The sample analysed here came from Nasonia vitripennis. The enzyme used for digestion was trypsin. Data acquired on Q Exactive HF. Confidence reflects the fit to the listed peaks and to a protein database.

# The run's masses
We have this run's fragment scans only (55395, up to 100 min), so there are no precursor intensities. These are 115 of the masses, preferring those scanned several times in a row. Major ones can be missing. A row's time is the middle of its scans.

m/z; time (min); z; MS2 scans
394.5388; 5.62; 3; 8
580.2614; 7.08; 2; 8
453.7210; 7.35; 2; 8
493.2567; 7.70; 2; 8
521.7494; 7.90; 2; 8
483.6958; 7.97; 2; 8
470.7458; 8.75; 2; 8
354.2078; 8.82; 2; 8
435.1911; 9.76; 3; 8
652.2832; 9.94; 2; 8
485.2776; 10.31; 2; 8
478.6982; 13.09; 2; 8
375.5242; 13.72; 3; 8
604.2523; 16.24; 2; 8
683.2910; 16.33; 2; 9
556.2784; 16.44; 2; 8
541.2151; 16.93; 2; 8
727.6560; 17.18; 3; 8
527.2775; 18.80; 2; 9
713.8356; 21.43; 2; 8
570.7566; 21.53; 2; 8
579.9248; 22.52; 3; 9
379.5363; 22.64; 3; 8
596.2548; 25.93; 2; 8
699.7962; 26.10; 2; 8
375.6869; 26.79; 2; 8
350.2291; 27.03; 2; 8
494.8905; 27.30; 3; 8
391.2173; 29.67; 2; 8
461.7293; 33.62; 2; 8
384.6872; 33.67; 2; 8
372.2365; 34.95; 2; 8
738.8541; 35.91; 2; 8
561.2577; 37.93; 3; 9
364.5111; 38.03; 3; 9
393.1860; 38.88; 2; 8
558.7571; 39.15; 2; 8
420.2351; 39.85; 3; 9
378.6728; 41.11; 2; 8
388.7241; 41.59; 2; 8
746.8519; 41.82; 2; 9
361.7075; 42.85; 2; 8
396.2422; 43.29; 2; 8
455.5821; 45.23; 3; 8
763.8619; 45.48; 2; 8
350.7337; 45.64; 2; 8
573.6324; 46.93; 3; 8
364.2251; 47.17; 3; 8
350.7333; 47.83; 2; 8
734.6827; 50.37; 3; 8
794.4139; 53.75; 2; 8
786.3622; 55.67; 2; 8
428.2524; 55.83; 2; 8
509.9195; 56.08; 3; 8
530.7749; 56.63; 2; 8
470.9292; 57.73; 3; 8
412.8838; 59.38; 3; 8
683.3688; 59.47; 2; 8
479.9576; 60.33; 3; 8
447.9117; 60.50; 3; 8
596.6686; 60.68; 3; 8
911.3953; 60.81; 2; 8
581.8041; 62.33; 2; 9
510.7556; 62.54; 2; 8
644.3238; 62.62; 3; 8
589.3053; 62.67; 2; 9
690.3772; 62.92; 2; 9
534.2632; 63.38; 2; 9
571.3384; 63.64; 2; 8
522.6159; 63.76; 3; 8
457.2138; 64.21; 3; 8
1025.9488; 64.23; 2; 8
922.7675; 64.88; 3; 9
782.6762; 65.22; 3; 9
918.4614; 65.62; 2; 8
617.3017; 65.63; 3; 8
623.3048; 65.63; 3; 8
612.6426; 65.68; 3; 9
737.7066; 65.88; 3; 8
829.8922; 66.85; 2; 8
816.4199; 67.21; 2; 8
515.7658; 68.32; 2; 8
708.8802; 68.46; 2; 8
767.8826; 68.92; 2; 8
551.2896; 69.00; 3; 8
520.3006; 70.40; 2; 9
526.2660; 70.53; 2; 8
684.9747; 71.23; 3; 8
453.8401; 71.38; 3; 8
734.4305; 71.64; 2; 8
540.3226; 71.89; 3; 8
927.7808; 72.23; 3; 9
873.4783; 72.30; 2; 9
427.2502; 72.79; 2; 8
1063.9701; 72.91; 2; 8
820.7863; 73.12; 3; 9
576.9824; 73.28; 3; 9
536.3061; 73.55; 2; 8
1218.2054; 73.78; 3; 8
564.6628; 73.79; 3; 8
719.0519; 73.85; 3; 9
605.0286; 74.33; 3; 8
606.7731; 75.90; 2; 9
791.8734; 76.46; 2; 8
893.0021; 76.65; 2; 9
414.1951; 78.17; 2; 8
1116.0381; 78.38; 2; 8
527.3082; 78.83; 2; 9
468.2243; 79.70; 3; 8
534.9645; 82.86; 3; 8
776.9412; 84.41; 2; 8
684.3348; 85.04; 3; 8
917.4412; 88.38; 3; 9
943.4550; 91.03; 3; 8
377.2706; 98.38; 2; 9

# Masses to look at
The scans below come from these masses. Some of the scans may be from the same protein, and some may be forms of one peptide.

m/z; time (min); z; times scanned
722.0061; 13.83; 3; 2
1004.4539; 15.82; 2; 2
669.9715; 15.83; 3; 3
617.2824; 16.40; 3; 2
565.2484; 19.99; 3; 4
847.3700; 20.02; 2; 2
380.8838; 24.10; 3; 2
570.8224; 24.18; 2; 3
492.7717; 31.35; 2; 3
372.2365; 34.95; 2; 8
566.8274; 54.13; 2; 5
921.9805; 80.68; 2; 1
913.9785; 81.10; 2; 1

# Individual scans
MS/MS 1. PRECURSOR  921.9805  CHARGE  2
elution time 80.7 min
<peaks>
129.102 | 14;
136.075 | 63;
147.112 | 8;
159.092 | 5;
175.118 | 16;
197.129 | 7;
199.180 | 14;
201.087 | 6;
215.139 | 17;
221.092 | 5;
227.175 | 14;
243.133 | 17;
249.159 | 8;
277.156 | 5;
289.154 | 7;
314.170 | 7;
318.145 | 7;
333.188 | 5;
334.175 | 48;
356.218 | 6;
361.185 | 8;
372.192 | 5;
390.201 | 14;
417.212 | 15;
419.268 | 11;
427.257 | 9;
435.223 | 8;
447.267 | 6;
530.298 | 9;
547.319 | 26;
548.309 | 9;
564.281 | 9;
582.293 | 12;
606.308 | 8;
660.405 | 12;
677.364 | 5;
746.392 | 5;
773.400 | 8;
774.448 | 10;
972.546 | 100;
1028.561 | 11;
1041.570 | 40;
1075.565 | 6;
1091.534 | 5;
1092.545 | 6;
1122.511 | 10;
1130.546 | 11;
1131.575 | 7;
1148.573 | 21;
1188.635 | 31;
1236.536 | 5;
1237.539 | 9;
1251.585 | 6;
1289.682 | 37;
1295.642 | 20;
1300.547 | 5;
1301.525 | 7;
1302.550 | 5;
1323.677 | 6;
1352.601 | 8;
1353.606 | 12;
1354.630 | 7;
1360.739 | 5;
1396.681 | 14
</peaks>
Best candidate: LGYLTFC(cam)P(ox)TNLGTTIR
How sure: moderate, 70%
Lower-ranked matches: another sequence or form [very weak, 30%]
From: arginine kinase (A0A7M7Q194), if the peptide is right
Peak assignments: 136.08: imm Y, 175.12: y1, 334.18: b3, 419.27: a4, 435.22: int GYLT, 447.27: b4, 530.30: b5-H2O, 547.32: y5, 548.31: b5, 660.41: y6, 677.36: b6-H2O, 746.39: y13-H2O^2, 774.45: y7, 1148.57: y10, 1295.64: y11, 1396.68: y12

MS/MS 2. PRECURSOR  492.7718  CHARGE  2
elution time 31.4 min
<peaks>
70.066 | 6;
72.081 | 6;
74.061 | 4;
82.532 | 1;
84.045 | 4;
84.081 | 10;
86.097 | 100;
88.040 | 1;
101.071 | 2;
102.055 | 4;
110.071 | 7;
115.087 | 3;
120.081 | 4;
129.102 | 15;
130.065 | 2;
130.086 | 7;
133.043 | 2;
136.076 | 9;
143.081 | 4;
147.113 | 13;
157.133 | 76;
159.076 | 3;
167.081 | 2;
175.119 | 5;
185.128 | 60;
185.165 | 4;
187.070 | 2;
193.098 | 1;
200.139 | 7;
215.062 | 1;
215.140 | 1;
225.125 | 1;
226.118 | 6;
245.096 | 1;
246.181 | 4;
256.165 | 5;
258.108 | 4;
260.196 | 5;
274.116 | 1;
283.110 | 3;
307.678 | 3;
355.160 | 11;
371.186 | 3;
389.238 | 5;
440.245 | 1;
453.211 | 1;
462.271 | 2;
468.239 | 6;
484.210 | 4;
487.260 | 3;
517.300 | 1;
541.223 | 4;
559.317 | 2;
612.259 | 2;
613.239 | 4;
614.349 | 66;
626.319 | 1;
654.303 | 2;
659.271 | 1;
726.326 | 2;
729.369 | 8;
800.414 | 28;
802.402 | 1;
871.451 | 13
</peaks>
Best candidate: LAADPQELK
How sure: very strong, 99%
From: arginine kinase (A0A7M7Q194)
Peak assignments: 70.07: imm P, 84.05: imm E-H2O, 84.08: imm K-NH3, 86.10: imm L/I, 88.04: imm D, 101.07: imm Q, 102.06: imm E, 115.09: int AA-CO, 129.10: y1-H2O, 130.09: y1-NH3, 143.08: int AA, 147.11: y1, 157.13: a2, 159.08: int AD-CO, 185.13: b2, 187.07: int AD, 226.12: int PQ, 256.17: b3, 258.11: int QE, 260.20: y2, 307.68: y5^2, 355.16: int PQE, 389.24: y3, 468.24: b5, 517.30: y4, 614.35: y5, 729.37: y6, 800.41: y7, 871.45: y8

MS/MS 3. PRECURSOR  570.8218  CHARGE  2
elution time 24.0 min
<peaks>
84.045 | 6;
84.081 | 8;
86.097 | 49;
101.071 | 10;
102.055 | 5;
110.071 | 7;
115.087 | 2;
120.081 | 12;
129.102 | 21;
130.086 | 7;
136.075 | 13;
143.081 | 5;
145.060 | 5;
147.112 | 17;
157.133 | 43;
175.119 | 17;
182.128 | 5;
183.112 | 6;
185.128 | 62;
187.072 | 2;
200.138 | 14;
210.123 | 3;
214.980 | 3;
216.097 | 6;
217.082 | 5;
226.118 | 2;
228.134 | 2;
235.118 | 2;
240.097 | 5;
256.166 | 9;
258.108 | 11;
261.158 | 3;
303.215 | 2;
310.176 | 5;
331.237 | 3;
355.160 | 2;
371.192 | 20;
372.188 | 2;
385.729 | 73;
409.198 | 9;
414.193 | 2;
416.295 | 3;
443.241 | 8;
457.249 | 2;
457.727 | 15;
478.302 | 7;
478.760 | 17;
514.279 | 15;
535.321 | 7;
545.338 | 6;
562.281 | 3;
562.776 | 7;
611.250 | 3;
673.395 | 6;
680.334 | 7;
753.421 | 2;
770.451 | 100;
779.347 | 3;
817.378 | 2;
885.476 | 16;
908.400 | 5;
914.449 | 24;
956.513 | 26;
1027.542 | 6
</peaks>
Compared with scan 2, this peptide measures about 156.10 Da heavier. Shared peaks include that scan's b2 and b3. Shifted by that mass: scan 2's y1 to 303.22 (y2 here), y2 to 416.30 (y3 here), y3 to 545.34 (y4 here), y4 to 673.40 (y5 here), y5 to 770.45 (y6 here).
Best candidate: LAADPQELKR
How sure: very strong, 99%
From: arginine kinase (A0A7M7Q194)
Peak assignments: 84.05: imm E-H2O, 84.08: imm K-NH3, 86.10: imm L/I, 101.07: imm Q, 102.06: imm E, 115.09: int AA-CO, 143.08: int AA, 157.13: a2, 175.12: y1, 185.13: b2, 187.07: int AD, 226.12: int PQ, 240.10: int QE-H2O, 256.17: b3, 258.11: int QE, 303.22: y2, 355.16: int PQE, 371.19: b4, 385.73: y6^2, 416.30: y3, 443.24: y7^2, 478.76: y8^2, 514.28: y9^2, 545.34: y4, 673.40: y5, 753.42: y6-NH3, 770.45: y6, 885.48: y7, 956.51: y8, 1027.54: y9

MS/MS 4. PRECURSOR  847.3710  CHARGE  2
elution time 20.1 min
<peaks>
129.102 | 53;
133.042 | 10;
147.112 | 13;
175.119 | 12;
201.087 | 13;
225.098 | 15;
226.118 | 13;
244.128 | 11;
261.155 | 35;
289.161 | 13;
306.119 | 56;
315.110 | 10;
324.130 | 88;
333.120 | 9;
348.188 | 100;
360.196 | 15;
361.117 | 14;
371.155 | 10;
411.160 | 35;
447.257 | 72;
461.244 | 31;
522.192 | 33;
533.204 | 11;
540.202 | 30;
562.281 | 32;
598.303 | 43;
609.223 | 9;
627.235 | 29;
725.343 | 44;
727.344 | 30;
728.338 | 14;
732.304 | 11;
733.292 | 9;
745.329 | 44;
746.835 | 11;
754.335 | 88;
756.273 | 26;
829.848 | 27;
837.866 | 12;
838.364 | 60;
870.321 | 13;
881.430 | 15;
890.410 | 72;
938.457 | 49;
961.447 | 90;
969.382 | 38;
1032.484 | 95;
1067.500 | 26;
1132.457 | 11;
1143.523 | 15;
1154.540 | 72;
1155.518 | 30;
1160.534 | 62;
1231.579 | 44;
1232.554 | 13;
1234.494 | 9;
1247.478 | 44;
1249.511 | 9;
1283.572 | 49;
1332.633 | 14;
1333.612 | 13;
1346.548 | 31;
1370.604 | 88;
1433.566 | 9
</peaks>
Best candidate: GEHSESEGGVYDVSNK
How sure: very strong, 99%
From: arginine kinase (A0A7M7Q194)
Peak assignments: 129.10: y1-H2O, 147.11: y1, 225.10: int HS, 244.13: y2-NH3, 261.16: y2, 306.12: b3-H2O, 324.13: b3, 348.19: y3, 411.16: b4, 447.26: y4, 522.19: b5-H2O, 540.20: b5, 562.28: y5, 609.22: b6-H2O, 627.24: b6, 725.34: y6, 745.33: y14-H2O^2, 754.34: y14^2, 756.27: b7, 838.36: prec-H2O^2, 870.32: b9, 881.43: y8, 938.46: y9, 969.38: b10, 1067.50: y10, 1132.46: b11, 1154.54: y11, 1247.48: b12, 1283.57: y12, 1346.55: b13, 1370.60: y13, 1433.57: b14

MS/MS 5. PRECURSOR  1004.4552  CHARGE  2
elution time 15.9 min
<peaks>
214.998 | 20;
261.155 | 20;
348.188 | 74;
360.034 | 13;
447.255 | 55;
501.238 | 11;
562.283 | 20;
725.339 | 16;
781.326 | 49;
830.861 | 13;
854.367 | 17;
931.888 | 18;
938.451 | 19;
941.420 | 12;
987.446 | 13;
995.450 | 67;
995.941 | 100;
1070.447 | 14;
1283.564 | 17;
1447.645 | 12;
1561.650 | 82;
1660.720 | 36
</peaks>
Relative to scan 4, this peptide measures about 314.17 Da heavier. Shared peaks include scan 4's y2, y3, y4, y5 and y9. Moved by the same mass: scan 4's b4 to 725.34 (b7 here), b5 to 854.37 (b8 here), b6 to 941.42 (b9 here), b7 to 1070.45 (b10 here), b10 to 1283.56 (b13 here).
Best candidate: GTRGEHSESEGGVYDVSNK
How sure: very strong, 99%
From: arginine kinase (A0A7M7Q194)
Peak assignments: 261.16: y2, 348.19: y3, 447.26: y4, 501.24: b5, 562.28: y5, 725.34: b7, 781.33: b15^2, 830.86: b16^2, 854.37: b8, 938.45: y9, 941.42: b9, 995.45: prec-H2O^2, 995.94: prec-NH3^2, 1070.45: b10, 1283.56: b13, 1561.65: b15, 1660.72: b16

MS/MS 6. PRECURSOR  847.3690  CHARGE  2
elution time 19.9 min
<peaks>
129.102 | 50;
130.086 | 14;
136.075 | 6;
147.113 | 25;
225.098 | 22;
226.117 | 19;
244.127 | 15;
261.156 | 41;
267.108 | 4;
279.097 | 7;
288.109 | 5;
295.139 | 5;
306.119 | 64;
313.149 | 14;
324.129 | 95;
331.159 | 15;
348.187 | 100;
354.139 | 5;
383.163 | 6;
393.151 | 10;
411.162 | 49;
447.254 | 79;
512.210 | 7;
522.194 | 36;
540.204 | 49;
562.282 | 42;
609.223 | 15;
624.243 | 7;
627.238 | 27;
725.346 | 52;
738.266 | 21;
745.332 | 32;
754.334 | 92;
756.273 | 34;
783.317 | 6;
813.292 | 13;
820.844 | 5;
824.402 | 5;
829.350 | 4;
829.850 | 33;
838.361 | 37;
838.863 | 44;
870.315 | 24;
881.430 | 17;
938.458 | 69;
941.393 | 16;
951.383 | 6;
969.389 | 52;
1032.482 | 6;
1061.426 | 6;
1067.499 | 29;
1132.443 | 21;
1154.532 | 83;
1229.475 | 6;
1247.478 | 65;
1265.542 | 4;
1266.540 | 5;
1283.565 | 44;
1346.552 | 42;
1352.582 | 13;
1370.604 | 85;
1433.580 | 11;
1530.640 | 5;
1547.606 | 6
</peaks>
The same precursor as scan 4 and at about the same time. Shared peaks include that scan's y6, y8, y9, y10, y11, y12, y13 and y14^2.
Best candidate: GEHSESEGGVYDVSNK
How sure: very strong, 99%
From: arginine kinase (A0A7M7Q194)
Peak assignments: 129.10: y1-H2O, 130.09: y1-NH3, 136.08: imm Y, 147.11: y1, 225.10: int HS, 244.13: y2-NH3, 261.16: y2, 267.11: int EH, 279.10: int YD, 306.12: b3-H2O, 324.13: b3, 331.16: y3-NH3, 348.19: y3, 354.14: int EHS, 393.15: b4-H2O, 411.16: b4, 447.25: y4, 512.21: a5, 522.19: b5-H2O, 540.20: b5, 562.28: y5, 609.22: b6-H2O, 624.24: b12^2, 627.24: b6, 725.35: y6, 738.27: b7-H2O, 745.33: y14-H2O^2, 754.33: y14^2, 756.27: b7, 813.29: b8, 838.36: prec-H2O^2, 838.86: prec-NH3^2, 870.32: b9, 881.43: y8, 938.46: y9, 941.39: a10, 951.38: b10-H2O, 969.39: b10, 1067.50: y10, 1132.44: b11, 1154.53: y11, 1229.48: b12-H2O, 1247.48: b12, 1266.54: y12-NH3, 1283.57: y12, 1346.55: b13, 1352.58: y13-H2O, 1370.60: y13, 1433.58: b14, 1547.61: b15

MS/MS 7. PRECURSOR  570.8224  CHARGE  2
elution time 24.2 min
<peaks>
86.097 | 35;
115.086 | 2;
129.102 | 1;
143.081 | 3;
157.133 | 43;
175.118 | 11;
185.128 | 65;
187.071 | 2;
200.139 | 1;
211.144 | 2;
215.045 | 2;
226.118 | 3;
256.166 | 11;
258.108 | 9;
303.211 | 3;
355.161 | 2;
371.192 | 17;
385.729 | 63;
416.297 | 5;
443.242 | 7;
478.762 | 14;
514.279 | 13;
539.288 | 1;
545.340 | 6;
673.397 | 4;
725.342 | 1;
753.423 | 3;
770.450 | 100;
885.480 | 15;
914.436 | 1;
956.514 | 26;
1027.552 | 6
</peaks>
The same precursor as scan 3 and at about the same time. The peaks in common include that scan's y6, y6^2, y7, y7^2, y8, y8^2, y9 and y9^2.
Best candidate: LAADPQELKR
How sure: very strong, 99%
From: arginine kinase (A0A7M7Q194)
Peak assignments: 86.10: imm L/I, 115.09: int AA-CO, 143.08: int AA, 157.13: a2, 175.12: y1, 185.13: b2, 187.07: int AD, 226.12: int PQ, 256.17: b3, 258.11: int QE, 303.21: y2, 355.16: int PQE, 371.19: b4, 385.73: y6^2, 416.30: y3, 443.24: y7^2, 478.76: y8^2, 514.28: y9^2, 545.34: y4, 673.40: y5, 725.34: b7, 753.42: y6-NH3, 770.45: y6, 885.48: y7, 956.51: y8, 1027.55: y9

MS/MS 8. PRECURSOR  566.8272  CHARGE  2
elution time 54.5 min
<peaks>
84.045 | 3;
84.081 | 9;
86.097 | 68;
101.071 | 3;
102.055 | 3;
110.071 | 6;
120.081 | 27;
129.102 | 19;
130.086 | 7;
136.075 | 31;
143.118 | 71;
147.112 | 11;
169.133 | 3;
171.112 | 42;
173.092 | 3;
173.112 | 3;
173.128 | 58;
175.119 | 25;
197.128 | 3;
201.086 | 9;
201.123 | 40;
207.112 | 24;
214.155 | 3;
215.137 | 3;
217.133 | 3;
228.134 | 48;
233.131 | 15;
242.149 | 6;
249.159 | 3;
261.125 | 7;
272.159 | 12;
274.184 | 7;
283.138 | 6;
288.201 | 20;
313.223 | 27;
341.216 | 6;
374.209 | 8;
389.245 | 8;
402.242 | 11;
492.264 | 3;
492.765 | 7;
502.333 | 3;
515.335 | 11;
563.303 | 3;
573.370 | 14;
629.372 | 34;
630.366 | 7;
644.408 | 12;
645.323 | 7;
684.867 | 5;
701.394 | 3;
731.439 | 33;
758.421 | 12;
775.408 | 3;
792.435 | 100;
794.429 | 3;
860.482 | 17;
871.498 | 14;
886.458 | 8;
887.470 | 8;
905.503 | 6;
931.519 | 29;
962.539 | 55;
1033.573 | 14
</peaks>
Best candidate: VAGIYNLQVR
How sure: very strong, 99%
From: arginine kinase (A0A7M7Q194)
Peak assignments: 84.05: imm Q-NH3, 86.10: imm L/I, 101.07: imm Q, 136.08: imm Y, 143.12: a2, 171.11: b2, 175.12: y1, 214.16: int LQ-CO, 228.13: b3, 242.15: int LQ, 274.18: y2, 313.22: a4, 341.22: b4, 402.24: y3, 515.34: y4, 629.37: y5, 775.41: y6-NH3, 792.44: y6, 962.54: y8, 1033.57: y9

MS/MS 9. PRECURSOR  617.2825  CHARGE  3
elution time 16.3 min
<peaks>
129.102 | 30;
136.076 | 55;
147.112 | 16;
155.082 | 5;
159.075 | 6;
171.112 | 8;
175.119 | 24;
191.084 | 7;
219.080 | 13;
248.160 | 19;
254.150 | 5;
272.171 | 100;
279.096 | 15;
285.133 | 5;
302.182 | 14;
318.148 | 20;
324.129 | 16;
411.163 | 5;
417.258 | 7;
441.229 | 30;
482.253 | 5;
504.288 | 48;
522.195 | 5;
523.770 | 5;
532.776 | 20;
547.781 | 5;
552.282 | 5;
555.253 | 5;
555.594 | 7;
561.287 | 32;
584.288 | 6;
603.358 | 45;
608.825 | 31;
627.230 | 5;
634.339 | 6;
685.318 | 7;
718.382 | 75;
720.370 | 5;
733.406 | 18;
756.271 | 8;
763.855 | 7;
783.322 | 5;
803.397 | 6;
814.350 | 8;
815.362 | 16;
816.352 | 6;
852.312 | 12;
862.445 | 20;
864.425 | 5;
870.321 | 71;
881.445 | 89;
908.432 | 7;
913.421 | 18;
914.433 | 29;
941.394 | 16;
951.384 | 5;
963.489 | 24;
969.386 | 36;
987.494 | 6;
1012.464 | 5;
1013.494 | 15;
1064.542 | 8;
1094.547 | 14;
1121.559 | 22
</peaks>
Relative to scan 4, this peptide measures about 156.10 Da heavier. Recurring here: that scan's b3, b4, b6, b7, b9 and b10. Shifted by that mass: that scan's y2 to 417.26 (y3 here), y3 to 504.29 (y4 here), y4 to 603.36 (y5 here), y5 to 718.38 (y6 here), y6 to 881.45 (y7 here).
Best candidate: GEHSESEGGVYDVSNKR
How sure: very strong, 99%
From: arginine kinase (A0A7M7Q194)
Peak assignments: 136.08: imm Y, 159.08: a2, 175.12: y1, 279.10: int YD, 302.18: y5^2, 324.13: b3, 411.16: b4, 417.26: y3, 441.23: y7^2, 482.25: y8-NH3^2, 504.29: y4, 522.20: b5-H2O, 547.78: y10^2, 603.36: y5, 627.23: b6, 718.38: y6, 756.27: b7, 763.86: y14^2, 852.31: b9-H2O, 864.43: y7-NH3, 870.32: b9, 881.45: y7, 941.39: a10, 951.38: b10-H2O, 963.49: y8-NH3, 969.39: b10, 1094.55: y10

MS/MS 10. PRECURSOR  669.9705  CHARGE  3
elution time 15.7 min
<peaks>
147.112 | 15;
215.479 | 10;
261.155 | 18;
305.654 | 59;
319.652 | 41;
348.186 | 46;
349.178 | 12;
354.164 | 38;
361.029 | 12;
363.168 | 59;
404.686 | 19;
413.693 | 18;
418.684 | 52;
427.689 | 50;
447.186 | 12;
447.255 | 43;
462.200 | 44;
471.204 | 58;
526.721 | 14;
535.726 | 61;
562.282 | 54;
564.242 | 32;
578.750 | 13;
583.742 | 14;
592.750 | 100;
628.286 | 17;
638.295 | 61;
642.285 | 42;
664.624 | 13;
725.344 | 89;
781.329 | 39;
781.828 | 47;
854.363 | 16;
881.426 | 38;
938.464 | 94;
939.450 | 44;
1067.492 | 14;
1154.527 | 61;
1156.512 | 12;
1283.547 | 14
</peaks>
The same neutral mass as scan 5, at another charge and at about the same time. Recurring here: scan 5's b8, b13, b15^2, y2, y3, y4, y5 and y9.
Best candidate: GTRGEHSESEGGVYDVSNK
How sure: very strong, 99%
From: arginine kinase (A0A7M7Q194)
Peak assignments: 147.11: y1, 261.16: y2, 319.65: b6^2, 348.19: y3, 354.16: b7-H2O^2, 363.17: b7^2, 418.68: b8-H2O^2, 427.69: b8^2, 447.26: y4, 462.20: b9-H2O^2, 471.20: b9^2, 526.72: b10-H2O^2, 535.73: b10^2, 562.28: y5, 564.24: b11^2, 583.74: b12-H2O^2, 592.75: b12^2, 638.30: b6, 642.29: b13^2, 725.34: b7, 781.33: b15^2, 781.83: b15^2 M+1, 854.36: b8, 881.43: y8, 938.46: y9, 1067.49: y10, 1154.53: y11, 1283.55: b13

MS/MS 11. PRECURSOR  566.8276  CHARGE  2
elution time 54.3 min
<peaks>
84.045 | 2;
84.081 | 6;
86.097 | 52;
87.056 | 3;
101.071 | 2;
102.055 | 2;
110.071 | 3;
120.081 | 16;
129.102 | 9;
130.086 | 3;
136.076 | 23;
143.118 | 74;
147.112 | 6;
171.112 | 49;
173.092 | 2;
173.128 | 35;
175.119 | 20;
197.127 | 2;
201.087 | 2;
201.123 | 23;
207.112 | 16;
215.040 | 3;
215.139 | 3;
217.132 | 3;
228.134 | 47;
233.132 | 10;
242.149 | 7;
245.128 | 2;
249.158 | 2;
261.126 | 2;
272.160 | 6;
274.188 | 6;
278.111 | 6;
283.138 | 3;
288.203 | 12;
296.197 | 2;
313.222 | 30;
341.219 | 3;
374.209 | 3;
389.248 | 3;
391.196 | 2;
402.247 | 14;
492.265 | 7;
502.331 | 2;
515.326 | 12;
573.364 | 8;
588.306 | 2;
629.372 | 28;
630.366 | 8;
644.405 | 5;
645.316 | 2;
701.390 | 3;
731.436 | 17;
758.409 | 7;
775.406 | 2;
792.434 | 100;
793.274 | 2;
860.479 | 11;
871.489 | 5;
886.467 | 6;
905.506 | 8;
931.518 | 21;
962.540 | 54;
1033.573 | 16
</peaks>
Same precursor as scan 8 and at about the same time. Shared peaks include scan 8's y1, y2, y3, y4, y5, y6, y8 and y9.
Best candidate: VAGIYNLQVR
How sure: very strong, 99%
From: arginine kinase (A0A7M7Q194)
Peak assignments: 84.05: imm Q-NH3, 86.10: imm L/I, 87.06: imm N, 101.07: imm Q, 136.08: imm Y, 143.12: a2, 171.11: b2, 175.12: y1, 228.13: b3, 242.15: int LQ, 274.19: y2, 278.11: int YN, 313.22: a4, 341.22: b4, 391.20: int IYN, 402.25: y3, 515.33: y4, 629.37: y5, 775.41: y6-NH3, 792.43: y6, 905.51: y7, 962.54: y8, 1033.57: y9

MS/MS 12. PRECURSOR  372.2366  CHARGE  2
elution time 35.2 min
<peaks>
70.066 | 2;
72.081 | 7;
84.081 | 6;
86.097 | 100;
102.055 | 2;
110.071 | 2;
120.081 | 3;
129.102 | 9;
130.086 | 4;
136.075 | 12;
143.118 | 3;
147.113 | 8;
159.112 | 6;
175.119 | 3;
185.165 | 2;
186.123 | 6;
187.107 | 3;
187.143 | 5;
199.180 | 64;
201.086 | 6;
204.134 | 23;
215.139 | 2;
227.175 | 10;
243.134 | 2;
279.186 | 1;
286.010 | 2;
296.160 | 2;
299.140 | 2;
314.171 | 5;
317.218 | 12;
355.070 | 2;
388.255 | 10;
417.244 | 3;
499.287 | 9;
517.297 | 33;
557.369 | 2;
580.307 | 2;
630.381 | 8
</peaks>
Best candidate: LIEALGK
How sure: very strong, 99%
From: arginine kinase (A0A7M7Q194)
Peak assignments: 84.08: imm K-NH3, 86.10: imm L/I, 102.06: imm E, 129.10: y1-H2O, 130.09: y1-NH3, 147.11: y1, 186.12: y2-H2O, 187.11: y2-NH3, 199.18: a2, 201.09: int EA, 204.13: y2, 215.14: int IE-CO, 227.18: b2, 243.13: int IE, 296.16: int IEA-H2O, 314.17: int IEA, 317.22: y3, 388.26: y4, 499.29: y5-H2O, 517.30: y5, 630.38: y6

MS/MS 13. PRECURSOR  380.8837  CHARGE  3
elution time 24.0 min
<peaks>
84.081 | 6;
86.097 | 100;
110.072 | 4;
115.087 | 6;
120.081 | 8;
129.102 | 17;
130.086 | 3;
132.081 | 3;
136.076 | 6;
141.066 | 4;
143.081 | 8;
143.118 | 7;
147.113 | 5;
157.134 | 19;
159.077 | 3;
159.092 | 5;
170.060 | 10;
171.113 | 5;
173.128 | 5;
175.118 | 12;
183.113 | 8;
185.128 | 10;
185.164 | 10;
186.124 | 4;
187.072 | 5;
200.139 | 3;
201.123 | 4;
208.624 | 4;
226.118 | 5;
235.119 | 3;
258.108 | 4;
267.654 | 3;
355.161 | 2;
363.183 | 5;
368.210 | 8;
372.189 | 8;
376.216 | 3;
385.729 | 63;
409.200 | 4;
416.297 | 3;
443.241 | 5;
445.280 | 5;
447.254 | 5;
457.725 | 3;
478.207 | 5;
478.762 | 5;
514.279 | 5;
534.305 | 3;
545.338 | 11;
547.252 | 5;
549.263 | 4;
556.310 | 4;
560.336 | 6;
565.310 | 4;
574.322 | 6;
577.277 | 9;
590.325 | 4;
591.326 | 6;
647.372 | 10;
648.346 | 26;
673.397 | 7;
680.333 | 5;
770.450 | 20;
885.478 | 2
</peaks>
Same neutral mass as scan 3, in a different charge state and at about the same time. The peaks in common include scan 3's y4, y5, y6, y6^2, y7, y7^2, y8^2 and y9^2.
Best candidate: LAADPQELKR
How sure: very strong, 99%
From: arginine kinase (A0A7M7Q194)
Peak assignments: 84.08: imm K-NH3, 86.10: imm L/I, 115.09: int AA-CO, 143.08: int AA, 157.13: a2, 159.08: int AD-CO, 175.12: y1, 185.13: b2, 187.07: int AD, 200.14: y3-NH3^2, 226.12: int PQ, 258.11: int QE, 355.16: int PQE, 385.73: y6^2, 416.30: y3, 443.24: y7^2, 478.76: y8^2, 514.28: y9^2, 545.34: y4, 673.40: y5, 770.45: y6, 885.48: y7
Apparently also in the isolation window: ISIAAASK, charge 2, m/z 380.73; its peaks: 147.11: y1, 201.12: b2, 376.22: y4, 447.25: y5, 560.34: y6, 647.37: y7

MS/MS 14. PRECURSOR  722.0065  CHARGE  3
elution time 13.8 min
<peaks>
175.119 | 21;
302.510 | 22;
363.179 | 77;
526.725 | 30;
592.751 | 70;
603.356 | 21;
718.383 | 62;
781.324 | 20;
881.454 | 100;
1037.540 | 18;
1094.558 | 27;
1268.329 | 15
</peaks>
Relative to scan 5, the neutral mass is about 156.10 Da heavier. The peaks in common include scan 5's b15^2. Shifted by that mass: that scan's y4 to 603.36 (y5 here), y5 to 718.38 (y6 here), y9 to 1094.56 (y10 here).
Best candidate: GTRGEHSESEGGVYDVSNKR
How sure: strong, 90%
From: arginine kinase (A0A7M7Q194)
Peak assignments: 175.12: y1, 526.73: b10-H2O^2, 592.75: b12^2, 603.36: y5, 718.38: y6, 781.32: b15^2, 881.45: y7, 1037.54: y9, 1094.56: y10

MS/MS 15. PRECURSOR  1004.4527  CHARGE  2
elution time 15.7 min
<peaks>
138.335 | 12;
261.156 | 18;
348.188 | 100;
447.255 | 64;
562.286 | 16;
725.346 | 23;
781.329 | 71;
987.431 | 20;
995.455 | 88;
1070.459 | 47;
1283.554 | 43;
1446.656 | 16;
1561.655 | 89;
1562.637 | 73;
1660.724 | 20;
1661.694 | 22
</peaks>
Same neutral mass as scan 10, at another charge and at about the same time. Shared peaks include that scan's b7, b13, b15^2, y2, y3, y4 and y5.
Best candidate: GTRGEHSESEGGVYDVSNK
How sure: strong, 90%
From: arginine kinase (A0A7M7Q194)
Peak assignments: 261.16: y2, 348.19: y3, 447.26: y4, 562.29: y5, 725.35: b7, 781.33: b15^2, 995.46: prec-H2O^2, 1070.46: b10, 1283.55: b13, 1561.66: b15, 1660.72: b16

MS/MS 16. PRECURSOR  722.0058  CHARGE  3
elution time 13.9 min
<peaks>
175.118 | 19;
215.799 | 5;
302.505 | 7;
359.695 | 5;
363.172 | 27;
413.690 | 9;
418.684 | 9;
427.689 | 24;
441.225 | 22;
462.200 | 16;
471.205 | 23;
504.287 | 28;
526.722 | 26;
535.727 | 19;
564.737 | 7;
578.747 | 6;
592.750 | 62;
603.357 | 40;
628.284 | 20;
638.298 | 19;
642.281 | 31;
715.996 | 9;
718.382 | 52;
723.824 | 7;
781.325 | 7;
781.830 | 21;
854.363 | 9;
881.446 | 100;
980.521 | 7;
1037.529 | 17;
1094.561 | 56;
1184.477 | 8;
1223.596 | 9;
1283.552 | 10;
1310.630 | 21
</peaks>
The same precursor as scan 14 and at about the same time. The peaks in common include scan 14's b12^2, b15^2, y1, y5, y6, y7, y9 and y10.
Best candidate: GTRGEHSESEGGVYDVSNKR
How sure: very strong, 99%
From: arginine kinase (A0A7M7Q194)
Peak assignments: 175.12: y1, 359.70: y6^2, 363.17: b7^2, 418.68: b8-H2O^2, 427.69: b8^2, 441.23: y7^2, 462.20: b9-H2O^2, 471.21: b9^2, 504.29: y4, 526.72: b10-H2O^2, 535.73: b10^2, 592.75: b12^2, 603.36: y5, 638.30: b6, 642.28: b13^2, 716.00: prec-H2O^3, 718.38: y6, 723.82: b14^2, 781.33: b15^2, 854.36: b8, 881.45: y7, 980.52: y8, 1037.53: y9, 1094.56: y10, 1184.48: b12, 1223.60: y11, 1283.55: b13, 1310.63: y12

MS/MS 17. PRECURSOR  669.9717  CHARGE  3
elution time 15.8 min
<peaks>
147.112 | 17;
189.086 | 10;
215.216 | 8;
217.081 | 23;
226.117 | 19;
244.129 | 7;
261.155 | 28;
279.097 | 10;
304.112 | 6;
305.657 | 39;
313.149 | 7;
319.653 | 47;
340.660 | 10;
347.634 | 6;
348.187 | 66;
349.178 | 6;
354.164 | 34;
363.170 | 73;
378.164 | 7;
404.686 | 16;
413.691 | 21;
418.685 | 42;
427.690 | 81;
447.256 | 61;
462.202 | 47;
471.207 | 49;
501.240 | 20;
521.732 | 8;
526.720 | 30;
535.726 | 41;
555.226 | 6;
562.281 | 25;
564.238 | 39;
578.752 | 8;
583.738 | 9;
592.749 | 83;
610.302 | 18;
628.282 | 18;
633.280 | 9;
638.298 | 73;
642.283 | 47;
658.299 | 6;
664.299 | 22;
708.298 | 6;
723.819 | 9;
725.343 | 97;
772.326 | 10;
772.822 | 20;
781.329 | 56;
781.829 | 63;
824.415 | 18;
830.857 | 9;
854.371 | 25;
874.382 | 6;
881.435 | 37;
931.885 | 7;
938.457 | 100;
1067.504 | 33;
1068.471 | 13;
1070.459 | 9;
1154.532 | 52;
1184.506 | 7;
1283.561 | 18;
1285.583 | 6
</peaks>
Same neutral mass as scan 15, at another charge and at about the same time. Shared peaks include scan 15's b10, b13, b15^2, y2, y3, y4 and y5.
Best candidate: GTRGEHSESEGGVYDVSNK
How sure: very strong, 99%
From: arginine kinase (A0A7M7Q194)
Peak assignments: 147.11: y1, 189.09: int SE-CO, 217.08: int SE, 244.13: y2-NH3, 261.16: y2, 279.10: int YD, 304.11: int SES, 319.65: b6^2, 348.19: y3, 354.16: b7-H2O^2, 363.17: b7^2, 378.16: int VYD, 418.69: b8-H2O^2, 427.69: b8^2, 447.26: y4, 462.20: b9-H2O^2, 471.21: b9^2, 501.24: b5, 526.72: b10-H2O^2, 535.73: b10^2, 562.28: y5, 564.24: b11^2, 583.74: b12-H2O^2, 592.75: b12^2, 610.30: a6, 633.28: b13-H2O^2, 638.30: b6, 642.28: b13^2, 664.30: prec-NH3^3, 708.30: b7-NH3, 723.82: b14^2, 772.33: b15-H2O^2, 772.82: b15-NH3^2, 781.33: b15^2, 781.83: b15^2 M+1, 824.42: y7, 830.86: b16^2, 854.37: b8, 874.38: b17^2, 881.44: y8, 938.46: y9, 1067.50: y10, 1070.46: b10, 1154.53: y11, 1283.56: b13

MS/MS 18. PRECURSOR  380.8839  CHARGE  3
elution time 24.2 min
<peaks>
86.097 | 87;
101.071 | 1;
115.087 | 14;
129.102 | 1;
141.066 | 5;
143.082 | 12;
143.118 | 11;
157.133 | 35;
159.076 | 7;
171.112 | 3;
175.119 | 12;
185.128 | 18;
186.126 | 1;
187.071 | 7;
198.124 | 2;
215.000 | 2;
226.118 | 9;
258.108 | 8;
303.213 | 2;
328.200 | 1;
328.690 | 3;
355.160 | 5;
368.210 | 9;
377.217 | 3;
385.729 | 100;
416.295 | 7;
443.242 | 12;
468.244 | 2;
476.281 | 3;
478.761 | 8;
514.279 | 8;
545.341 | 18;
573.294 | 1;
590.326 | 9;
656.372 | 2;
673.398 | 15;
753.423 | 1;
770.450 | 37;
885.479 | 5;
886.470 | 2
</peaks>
The same neutral mass as scan 7, in a different charge state and at about the same time. Shared peaks include scan 7's y4, y5, y6, y6^2, y7, y7^2, y8^2 and y9^2.
Best candidate: LAADPQELKR
How sure: very strong, 99%
From: arginine kinase (A0A7M7Q194)
Peak assignments: 86.10: imm L/I, 101.07: imm Q, 115.09: int AA-CO, 143.08: int AA, 157.13: a2, 159.08: int AD-CO, 175.12: y1, 185.13: b2, 187.07: int AD, 198.12: int PQ-CO, 226.12: int PQ, 258.11: int QE, 303.21: y2, 328.20: y5-H2O^2, 328.69: y5-NH3^2, 355.16: int PQE, 377.22: y6-NH3^2, 385.73: y6^2, 416.30: y3, 443.24: y7^2, 468.24: b5, 478.76: y8^2, 514.28: y9^2, 545.34: y4, 656.37: y5-NH3, 673.40: y5, 753.42: y6-NH3, 770.45: y6, 885.48: y7

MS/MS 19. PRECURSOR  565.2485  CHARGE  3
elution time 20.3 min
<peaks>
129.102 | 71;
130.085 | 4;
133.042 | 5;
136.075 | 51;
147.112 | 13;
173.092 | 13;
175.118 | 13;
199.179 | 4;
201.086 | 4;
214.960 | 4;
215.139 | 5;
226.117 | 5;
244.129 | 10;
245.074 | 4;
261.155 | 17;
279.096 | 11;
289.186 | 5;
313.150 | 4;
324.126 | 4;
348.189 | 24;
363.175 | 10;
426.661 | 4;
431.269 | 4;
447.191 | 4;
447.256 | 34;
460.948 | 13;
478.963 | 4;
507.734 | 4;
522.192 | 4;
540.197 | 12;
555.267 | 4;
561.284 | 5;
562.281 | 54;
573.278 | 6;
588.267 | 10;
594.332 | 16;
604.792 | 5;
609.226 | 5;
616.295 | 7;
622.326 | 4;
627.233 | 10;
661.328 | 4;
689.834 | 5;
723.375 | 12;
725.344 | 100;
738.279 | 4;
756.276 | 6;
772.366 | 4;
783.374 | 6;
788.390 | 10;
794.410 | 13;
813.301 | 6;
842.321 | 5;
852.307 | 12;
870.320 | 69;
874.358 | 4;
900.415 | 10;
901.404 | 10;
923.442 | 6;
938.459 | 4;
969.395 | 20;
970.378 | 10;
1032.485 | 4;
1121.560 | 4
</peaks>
Same neutral mass as scan 6, at another charge and at about the same time. Shared peaks include scan 6's b10, y1, y2, y3, y4, y5, y6 and y9.
Best candidate: GEHSESEGGVYDVSNK
How sure: very strong, 99%
From: arginine kinase (A0A7M7Q194)
Peak assignments: 129.10: y1-H2O, 130.09: y1-NH3, 136.08: imm Y, 147.11: y1, 244.13: y2-NH3, 261.16: y2, 279.10: int YD, 324.13: b3, 348.19: y3, 363.18: y6^2, 426.66: b9-H2O^2, 447.26: y4, 522.19: b5-H2O, 540.20: b5, 562.28: y5, 609.23: b6-H2O, 627.23: b6, 725.34: y6, 738.28: b7-H2O, 756.28: b7, 813.30: b8, 842.32: a9, 852.31: b9-H2O, 870.32: b9, 938.46: y9, 969.40: b10

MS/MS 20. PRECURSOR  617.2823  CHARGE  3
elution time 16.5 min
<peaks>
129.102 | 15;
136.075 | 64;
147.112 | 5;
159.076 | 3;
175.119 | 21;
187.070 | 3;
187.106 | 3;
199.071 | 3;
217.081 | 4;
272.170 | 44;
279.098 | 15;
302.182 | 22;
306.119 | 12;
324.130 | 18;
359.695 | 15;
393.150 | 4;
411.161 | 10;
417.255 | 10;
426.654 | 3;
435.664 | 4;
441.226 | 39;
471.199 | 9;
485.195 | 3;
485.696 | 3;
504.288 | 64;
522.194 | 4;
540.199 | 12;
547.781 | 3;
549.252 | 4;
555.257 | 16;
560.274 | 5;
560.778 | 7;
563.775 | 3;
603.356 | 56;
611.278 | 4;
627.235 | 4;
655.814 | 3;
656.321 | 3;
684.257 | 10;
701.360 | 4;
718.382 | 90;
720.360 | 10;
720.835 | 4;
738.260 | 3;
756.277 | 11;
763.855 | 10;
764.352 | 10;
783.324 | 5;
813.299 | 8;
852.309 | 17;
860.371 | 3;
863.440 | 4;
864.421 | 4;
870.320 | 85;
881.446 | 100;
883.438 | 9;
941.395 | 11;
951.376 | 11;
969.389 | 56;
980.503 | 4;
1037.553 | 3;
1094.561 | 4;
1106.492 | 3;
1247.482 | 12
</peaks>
Same precursor as scan 9 and at about the same time. Shared peaks include that scan's y5, y5^2, y6, y7, y7^2, y10, y10^2 and y14^2.
Best candidate: GEHSESEGGVYDVSNKR
How sure: very strong, 99%
From: arginine kinase (A0A7M7Q194)
Peak assignments: 136.08: imm Y, 159.08: a2, 175.12: y1, 187.07: b2, 187.11: int VS, 199.07: int SE-H2O, 217.08: int SE, 279.10: int YD, 302.18: y5^2, 306.12: b3-H2O, 324.13: b3, 359.70: y6^2, 393.15: b4-H2O, 411.16: b4, 417.26: y3, 426.65: b9-H2O^2, 435.66: b9^2, 441.23: y7^2, 485.20: b10^2, 485.70: b10^2 M+1, 504.29: y4, 522.19: b5-H2O, 540.20: b5, 547.78: y10^2, 555.26: y15^3, 603.36: y5, 611.28: prec-H2O^3, 627.24: b6, 655.81: y12^2, 656.32: y12^2 M+1, 701.36: y6-NH3, 718.38: y6, 738.26: b7-H2O, 756.28: b7, 763.86: y14^2, 764.35: y14^2 M+1, 813.30: b8, 852.31: b9-H2O, 863.44: y7-H2O, 864.42: y7-NH3, 870.32: b9, 881.45: y7, 941.40: a10, 951.38: b10-H2O, 969.39: b10, 980.50: y8, 1094.56: y10, 1247.48: b12

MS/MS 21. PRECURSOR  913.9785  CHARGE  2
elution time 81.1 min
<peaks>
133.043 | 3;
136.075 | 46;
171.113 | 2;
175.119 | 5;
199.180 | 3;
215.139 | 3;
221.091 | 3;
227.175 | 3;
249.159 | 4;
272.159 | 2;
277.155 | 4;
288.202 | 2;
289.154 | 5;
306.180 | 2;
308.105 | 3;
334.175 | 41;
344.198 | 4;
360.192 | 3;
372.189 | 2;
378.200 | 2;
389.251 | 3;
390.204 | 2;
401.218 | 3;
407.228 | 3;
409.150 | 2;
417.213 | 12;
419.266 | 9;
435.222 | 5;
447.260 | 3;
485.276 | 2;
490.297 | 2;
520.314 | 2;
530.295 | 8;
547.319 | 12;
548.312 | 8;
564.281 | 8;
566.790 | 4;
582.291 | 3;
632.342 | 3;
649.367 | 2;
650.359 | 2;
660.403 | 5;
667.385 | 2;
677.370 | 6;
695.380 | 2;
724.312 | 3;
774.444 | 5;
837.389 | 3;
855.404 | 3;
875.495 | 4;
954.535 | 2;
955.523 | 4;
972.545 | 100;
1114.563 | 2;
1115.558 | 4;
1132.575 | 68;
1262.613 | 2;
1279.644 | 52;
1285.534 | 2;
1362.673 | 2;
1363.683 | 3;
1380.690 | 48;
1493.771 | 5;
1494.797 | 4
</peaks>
Best candidate: LGYLTFC(cam)PTNLGTTIR
How sure: very strong, 99%
From: arginine kinase (A0A7M7Q194)
Peak assignments: 133.04: imm C(cam), 136.08: imm Y, 171.11: b2, 175.12: y1, 215.14: int LT, 221.09: int GY, 249.16: int YL-CO, 272.16: int LGT, 277.16: int YL, 288.20: y2, 306.18: a3, 308.11: int FC(cam), 334.18: b3, 360.19: int YLT-H2O, 378.20: int YLT, 389.25: y3, 409.15: int TFC(cam), 419.27: a4, 435.22: int GYLT, 447.26: b4, 490.30: y4, 520.31: a5, 530.30: b5-H2O, 547.32: y5, 548.31: b5, 566.79: y10^2, 660.40: y6, 677.37: b6-H2O, 695.38: b6, 774.44: y7, 837.39: b7-H2O, 855.40: b7, 875.50: y8, 954.54: y9-H2O, 955.52: y9-NH3, 972.55: y9, 1114.56: y10-H2O, 1115.56: y10-NH3, 1132.58: y10, 1262.61: b11-H2O, 1279.64: y11, 1362.67: y12-H2O, 1363.68: y12-H2O M+1, 1380.69: y12, 1493.77: y13

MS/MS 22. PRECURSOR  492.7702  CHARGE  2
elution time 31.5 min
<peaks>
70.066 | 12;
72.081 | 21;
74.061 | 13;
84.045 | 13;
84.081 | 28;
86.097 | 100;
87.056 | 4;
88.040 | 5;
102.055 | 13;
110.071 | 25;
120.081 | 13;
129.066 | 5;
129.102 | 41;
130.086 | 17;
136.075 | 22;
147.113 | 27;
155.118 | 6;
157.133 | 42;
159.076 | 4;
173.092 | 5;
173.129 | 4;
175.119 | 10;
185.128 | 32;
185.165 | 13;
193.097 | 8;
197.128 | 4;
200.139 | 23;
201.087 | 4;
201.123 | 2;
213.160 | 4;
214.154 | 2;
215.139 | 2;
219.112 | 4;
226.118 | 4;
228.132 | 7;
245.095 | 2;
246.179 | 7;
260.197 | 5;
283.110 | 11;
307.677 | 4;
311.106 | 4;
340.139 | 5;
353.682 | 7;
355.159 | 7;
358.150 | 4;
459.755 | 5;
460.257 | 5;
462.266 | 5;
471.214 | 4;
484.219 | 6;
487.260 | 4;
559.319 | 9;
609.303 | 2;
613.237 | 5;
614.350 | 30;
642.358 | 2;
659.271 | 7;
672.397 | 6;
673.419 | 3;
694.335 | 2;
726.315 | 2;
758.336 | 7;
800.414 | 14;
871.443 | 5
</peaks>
The same precursor as scan 2 and at about the same time. The peaks in common include scan 2's b2, y1, y2, y5, y5^2, y7 and y8.
Best candidate: LAADPQELK
How sure: very strong, 99%
From: arginine kinase (A0A7M7Q194)
Peak assignments: 70.07: imm P, 84.05: imm E-H2O, 84.08: imm K-NH3, 86.10: imm L/I, 88.04: imm D, 102.06: imm E, 129.10: y1-H2O, 130.09: y1-NH3, 147.11: y1, 157.13: a2, 185.13: b2, 226.12: int PQ, 260.20: y2, 307.68: y5^2, 355.16: int PQE, 614.35: y5, 800.41: y7, 871.44: y8

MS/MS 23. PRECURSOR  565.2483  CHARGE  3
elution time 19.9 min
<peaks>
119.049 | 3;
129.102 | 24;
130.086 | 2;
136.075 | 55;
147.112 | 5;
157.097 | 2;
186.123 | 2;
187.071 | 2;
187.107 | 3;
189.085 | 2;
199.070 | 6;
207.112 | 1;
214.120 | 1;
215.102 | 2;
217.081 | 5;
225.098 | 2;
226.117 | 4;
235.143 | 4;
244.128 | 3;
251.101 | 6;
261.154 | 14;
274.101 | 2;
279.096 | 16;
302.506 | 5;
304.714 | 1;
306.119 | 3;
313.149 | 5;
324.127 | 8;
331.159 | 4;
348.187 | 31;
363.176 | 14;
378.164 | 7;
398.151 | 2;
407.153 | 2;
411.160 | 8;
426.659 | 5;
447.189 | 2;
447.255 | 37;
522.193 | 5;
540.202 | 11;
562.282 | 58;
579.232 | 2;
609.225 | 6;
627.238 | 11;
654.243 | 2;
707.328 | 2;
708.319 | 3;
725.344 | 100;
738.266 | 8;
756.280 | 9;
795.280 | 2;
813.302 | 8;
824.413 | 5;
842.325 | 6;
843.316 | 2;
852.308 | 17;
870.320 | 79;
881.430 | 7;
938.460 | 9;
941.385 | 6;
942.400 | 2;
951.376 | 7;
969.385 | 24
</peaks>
The same neutral mass as scan 6, in a different charge state and at about the same time. Recurring here: scan 6's y1, y2, y3, y4, y5, y6, y8 and y9.
Best candidate: GEHSESEGGVYDVSNK
How sure: very strong, 99%
From: arginine kinase (A0A7M7Q194)
Peak assignments: 129.10: y1-H2O, 130.09: y1-NH3, 136.08: imm Y, 147.11: y1, 157.10: int GV, 187.07: b2, 187.11: int VS, 189.09: int SE-CO, 199.07: int SE-H2O, 214.12: int GGV, 215.10: int DV, 217.08: int SE, 225.10: int HS, 244.13: y2-NH3, 251.10: int YD-CO, 261.15: y2, 274.10: int SEG, 279.10: int YD, 306.12: b3-H2O, 324.13: b3, 331.16: y3-NH3, 348.19: y3, 363.18: y6^2, 378.16: int VYD, 398.15: b8-H2O^2, 407.15: b8^2, 411.16: b4, 426.66: b9-H2O^2, 447.26: y4, 522.19: b5-H2O, 540.20: b5, 562.28: y5, 609.23: b6-H2O, 627.24: b6, 707.33: y6-H2O, 708.32: y6-NH3, 725.34: y6, 738.27: b7-H2O, 756.28: b7, 795.28: b8-H2O, 813.30: b8, 824.41: y7, 842.33: a9, 852.31: b9-H2O, 870.32: b9, 881.43: y8, 938.46: y9, 951.38: b10-H2O, 969.39: b10

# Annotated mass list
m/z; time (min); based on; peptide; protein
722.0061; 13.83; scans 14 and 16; GTRGEHSESEGGVYDVSNKR; arginine kinase (A0A7M7Q194)
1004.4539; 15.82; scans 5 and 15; GTRGEHSESEGGVYDVSNK; arginine kinase (A0A7M7Q194)
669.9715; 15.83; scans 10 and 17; GTRGEHSESEGGVYDVSNK; arginine kinase (A0A7M7Q194)
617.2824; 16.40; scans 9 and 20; GEHSESEGGVYDVSNKR; arginine kinase (A0A7M7Q194)
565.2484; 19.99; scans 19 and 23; GEHSESEGGVYDVSNK; arginine kinase (A0A7M7Q194)
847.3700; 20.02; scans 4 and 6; GEHSESEGGVYDVSNK; arginine kinase (A0A7M7Q194)
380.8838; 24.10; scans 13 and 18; LAADPQELKR; arginine kinase (A0A7M7Q194)
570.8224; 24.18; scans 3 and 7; LAADPQELKR; arginine kinase (A0A7M7Q194)
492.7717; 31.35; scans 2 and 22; LAADPQELK; arginine kinase (A0A7M7Q194)
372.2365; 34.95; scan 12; LIEALGK; arginine kinase (A0A7M7Q194)
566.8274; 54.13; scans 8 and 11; VAGIYNLQVR; arginine kinase (A0A7M7Q194)
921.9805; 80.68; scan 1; LGYLTFC(cam)P(ox)TNLGTTIR (uncertain); arginine kinase (A0A7M7Q194), if the peptide is right
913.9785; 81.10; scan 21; LGYLTFC(cam)PTNLGTTIR; arginine kinase (A0A7M7Q194)

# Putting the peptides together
- Scans 2, 3, 4, 5, 6, 7, 8, 9, 10, 11, 12, 13, 14, 15, 16, 17, 18, 19, 20, 21, 22 and 23: 9 peptides of arginine kinase (A0A7M7Q194). These scans cover residues 329-335, 349-364 and 374-413 of its 440 residues. Scan 1 may belong here too.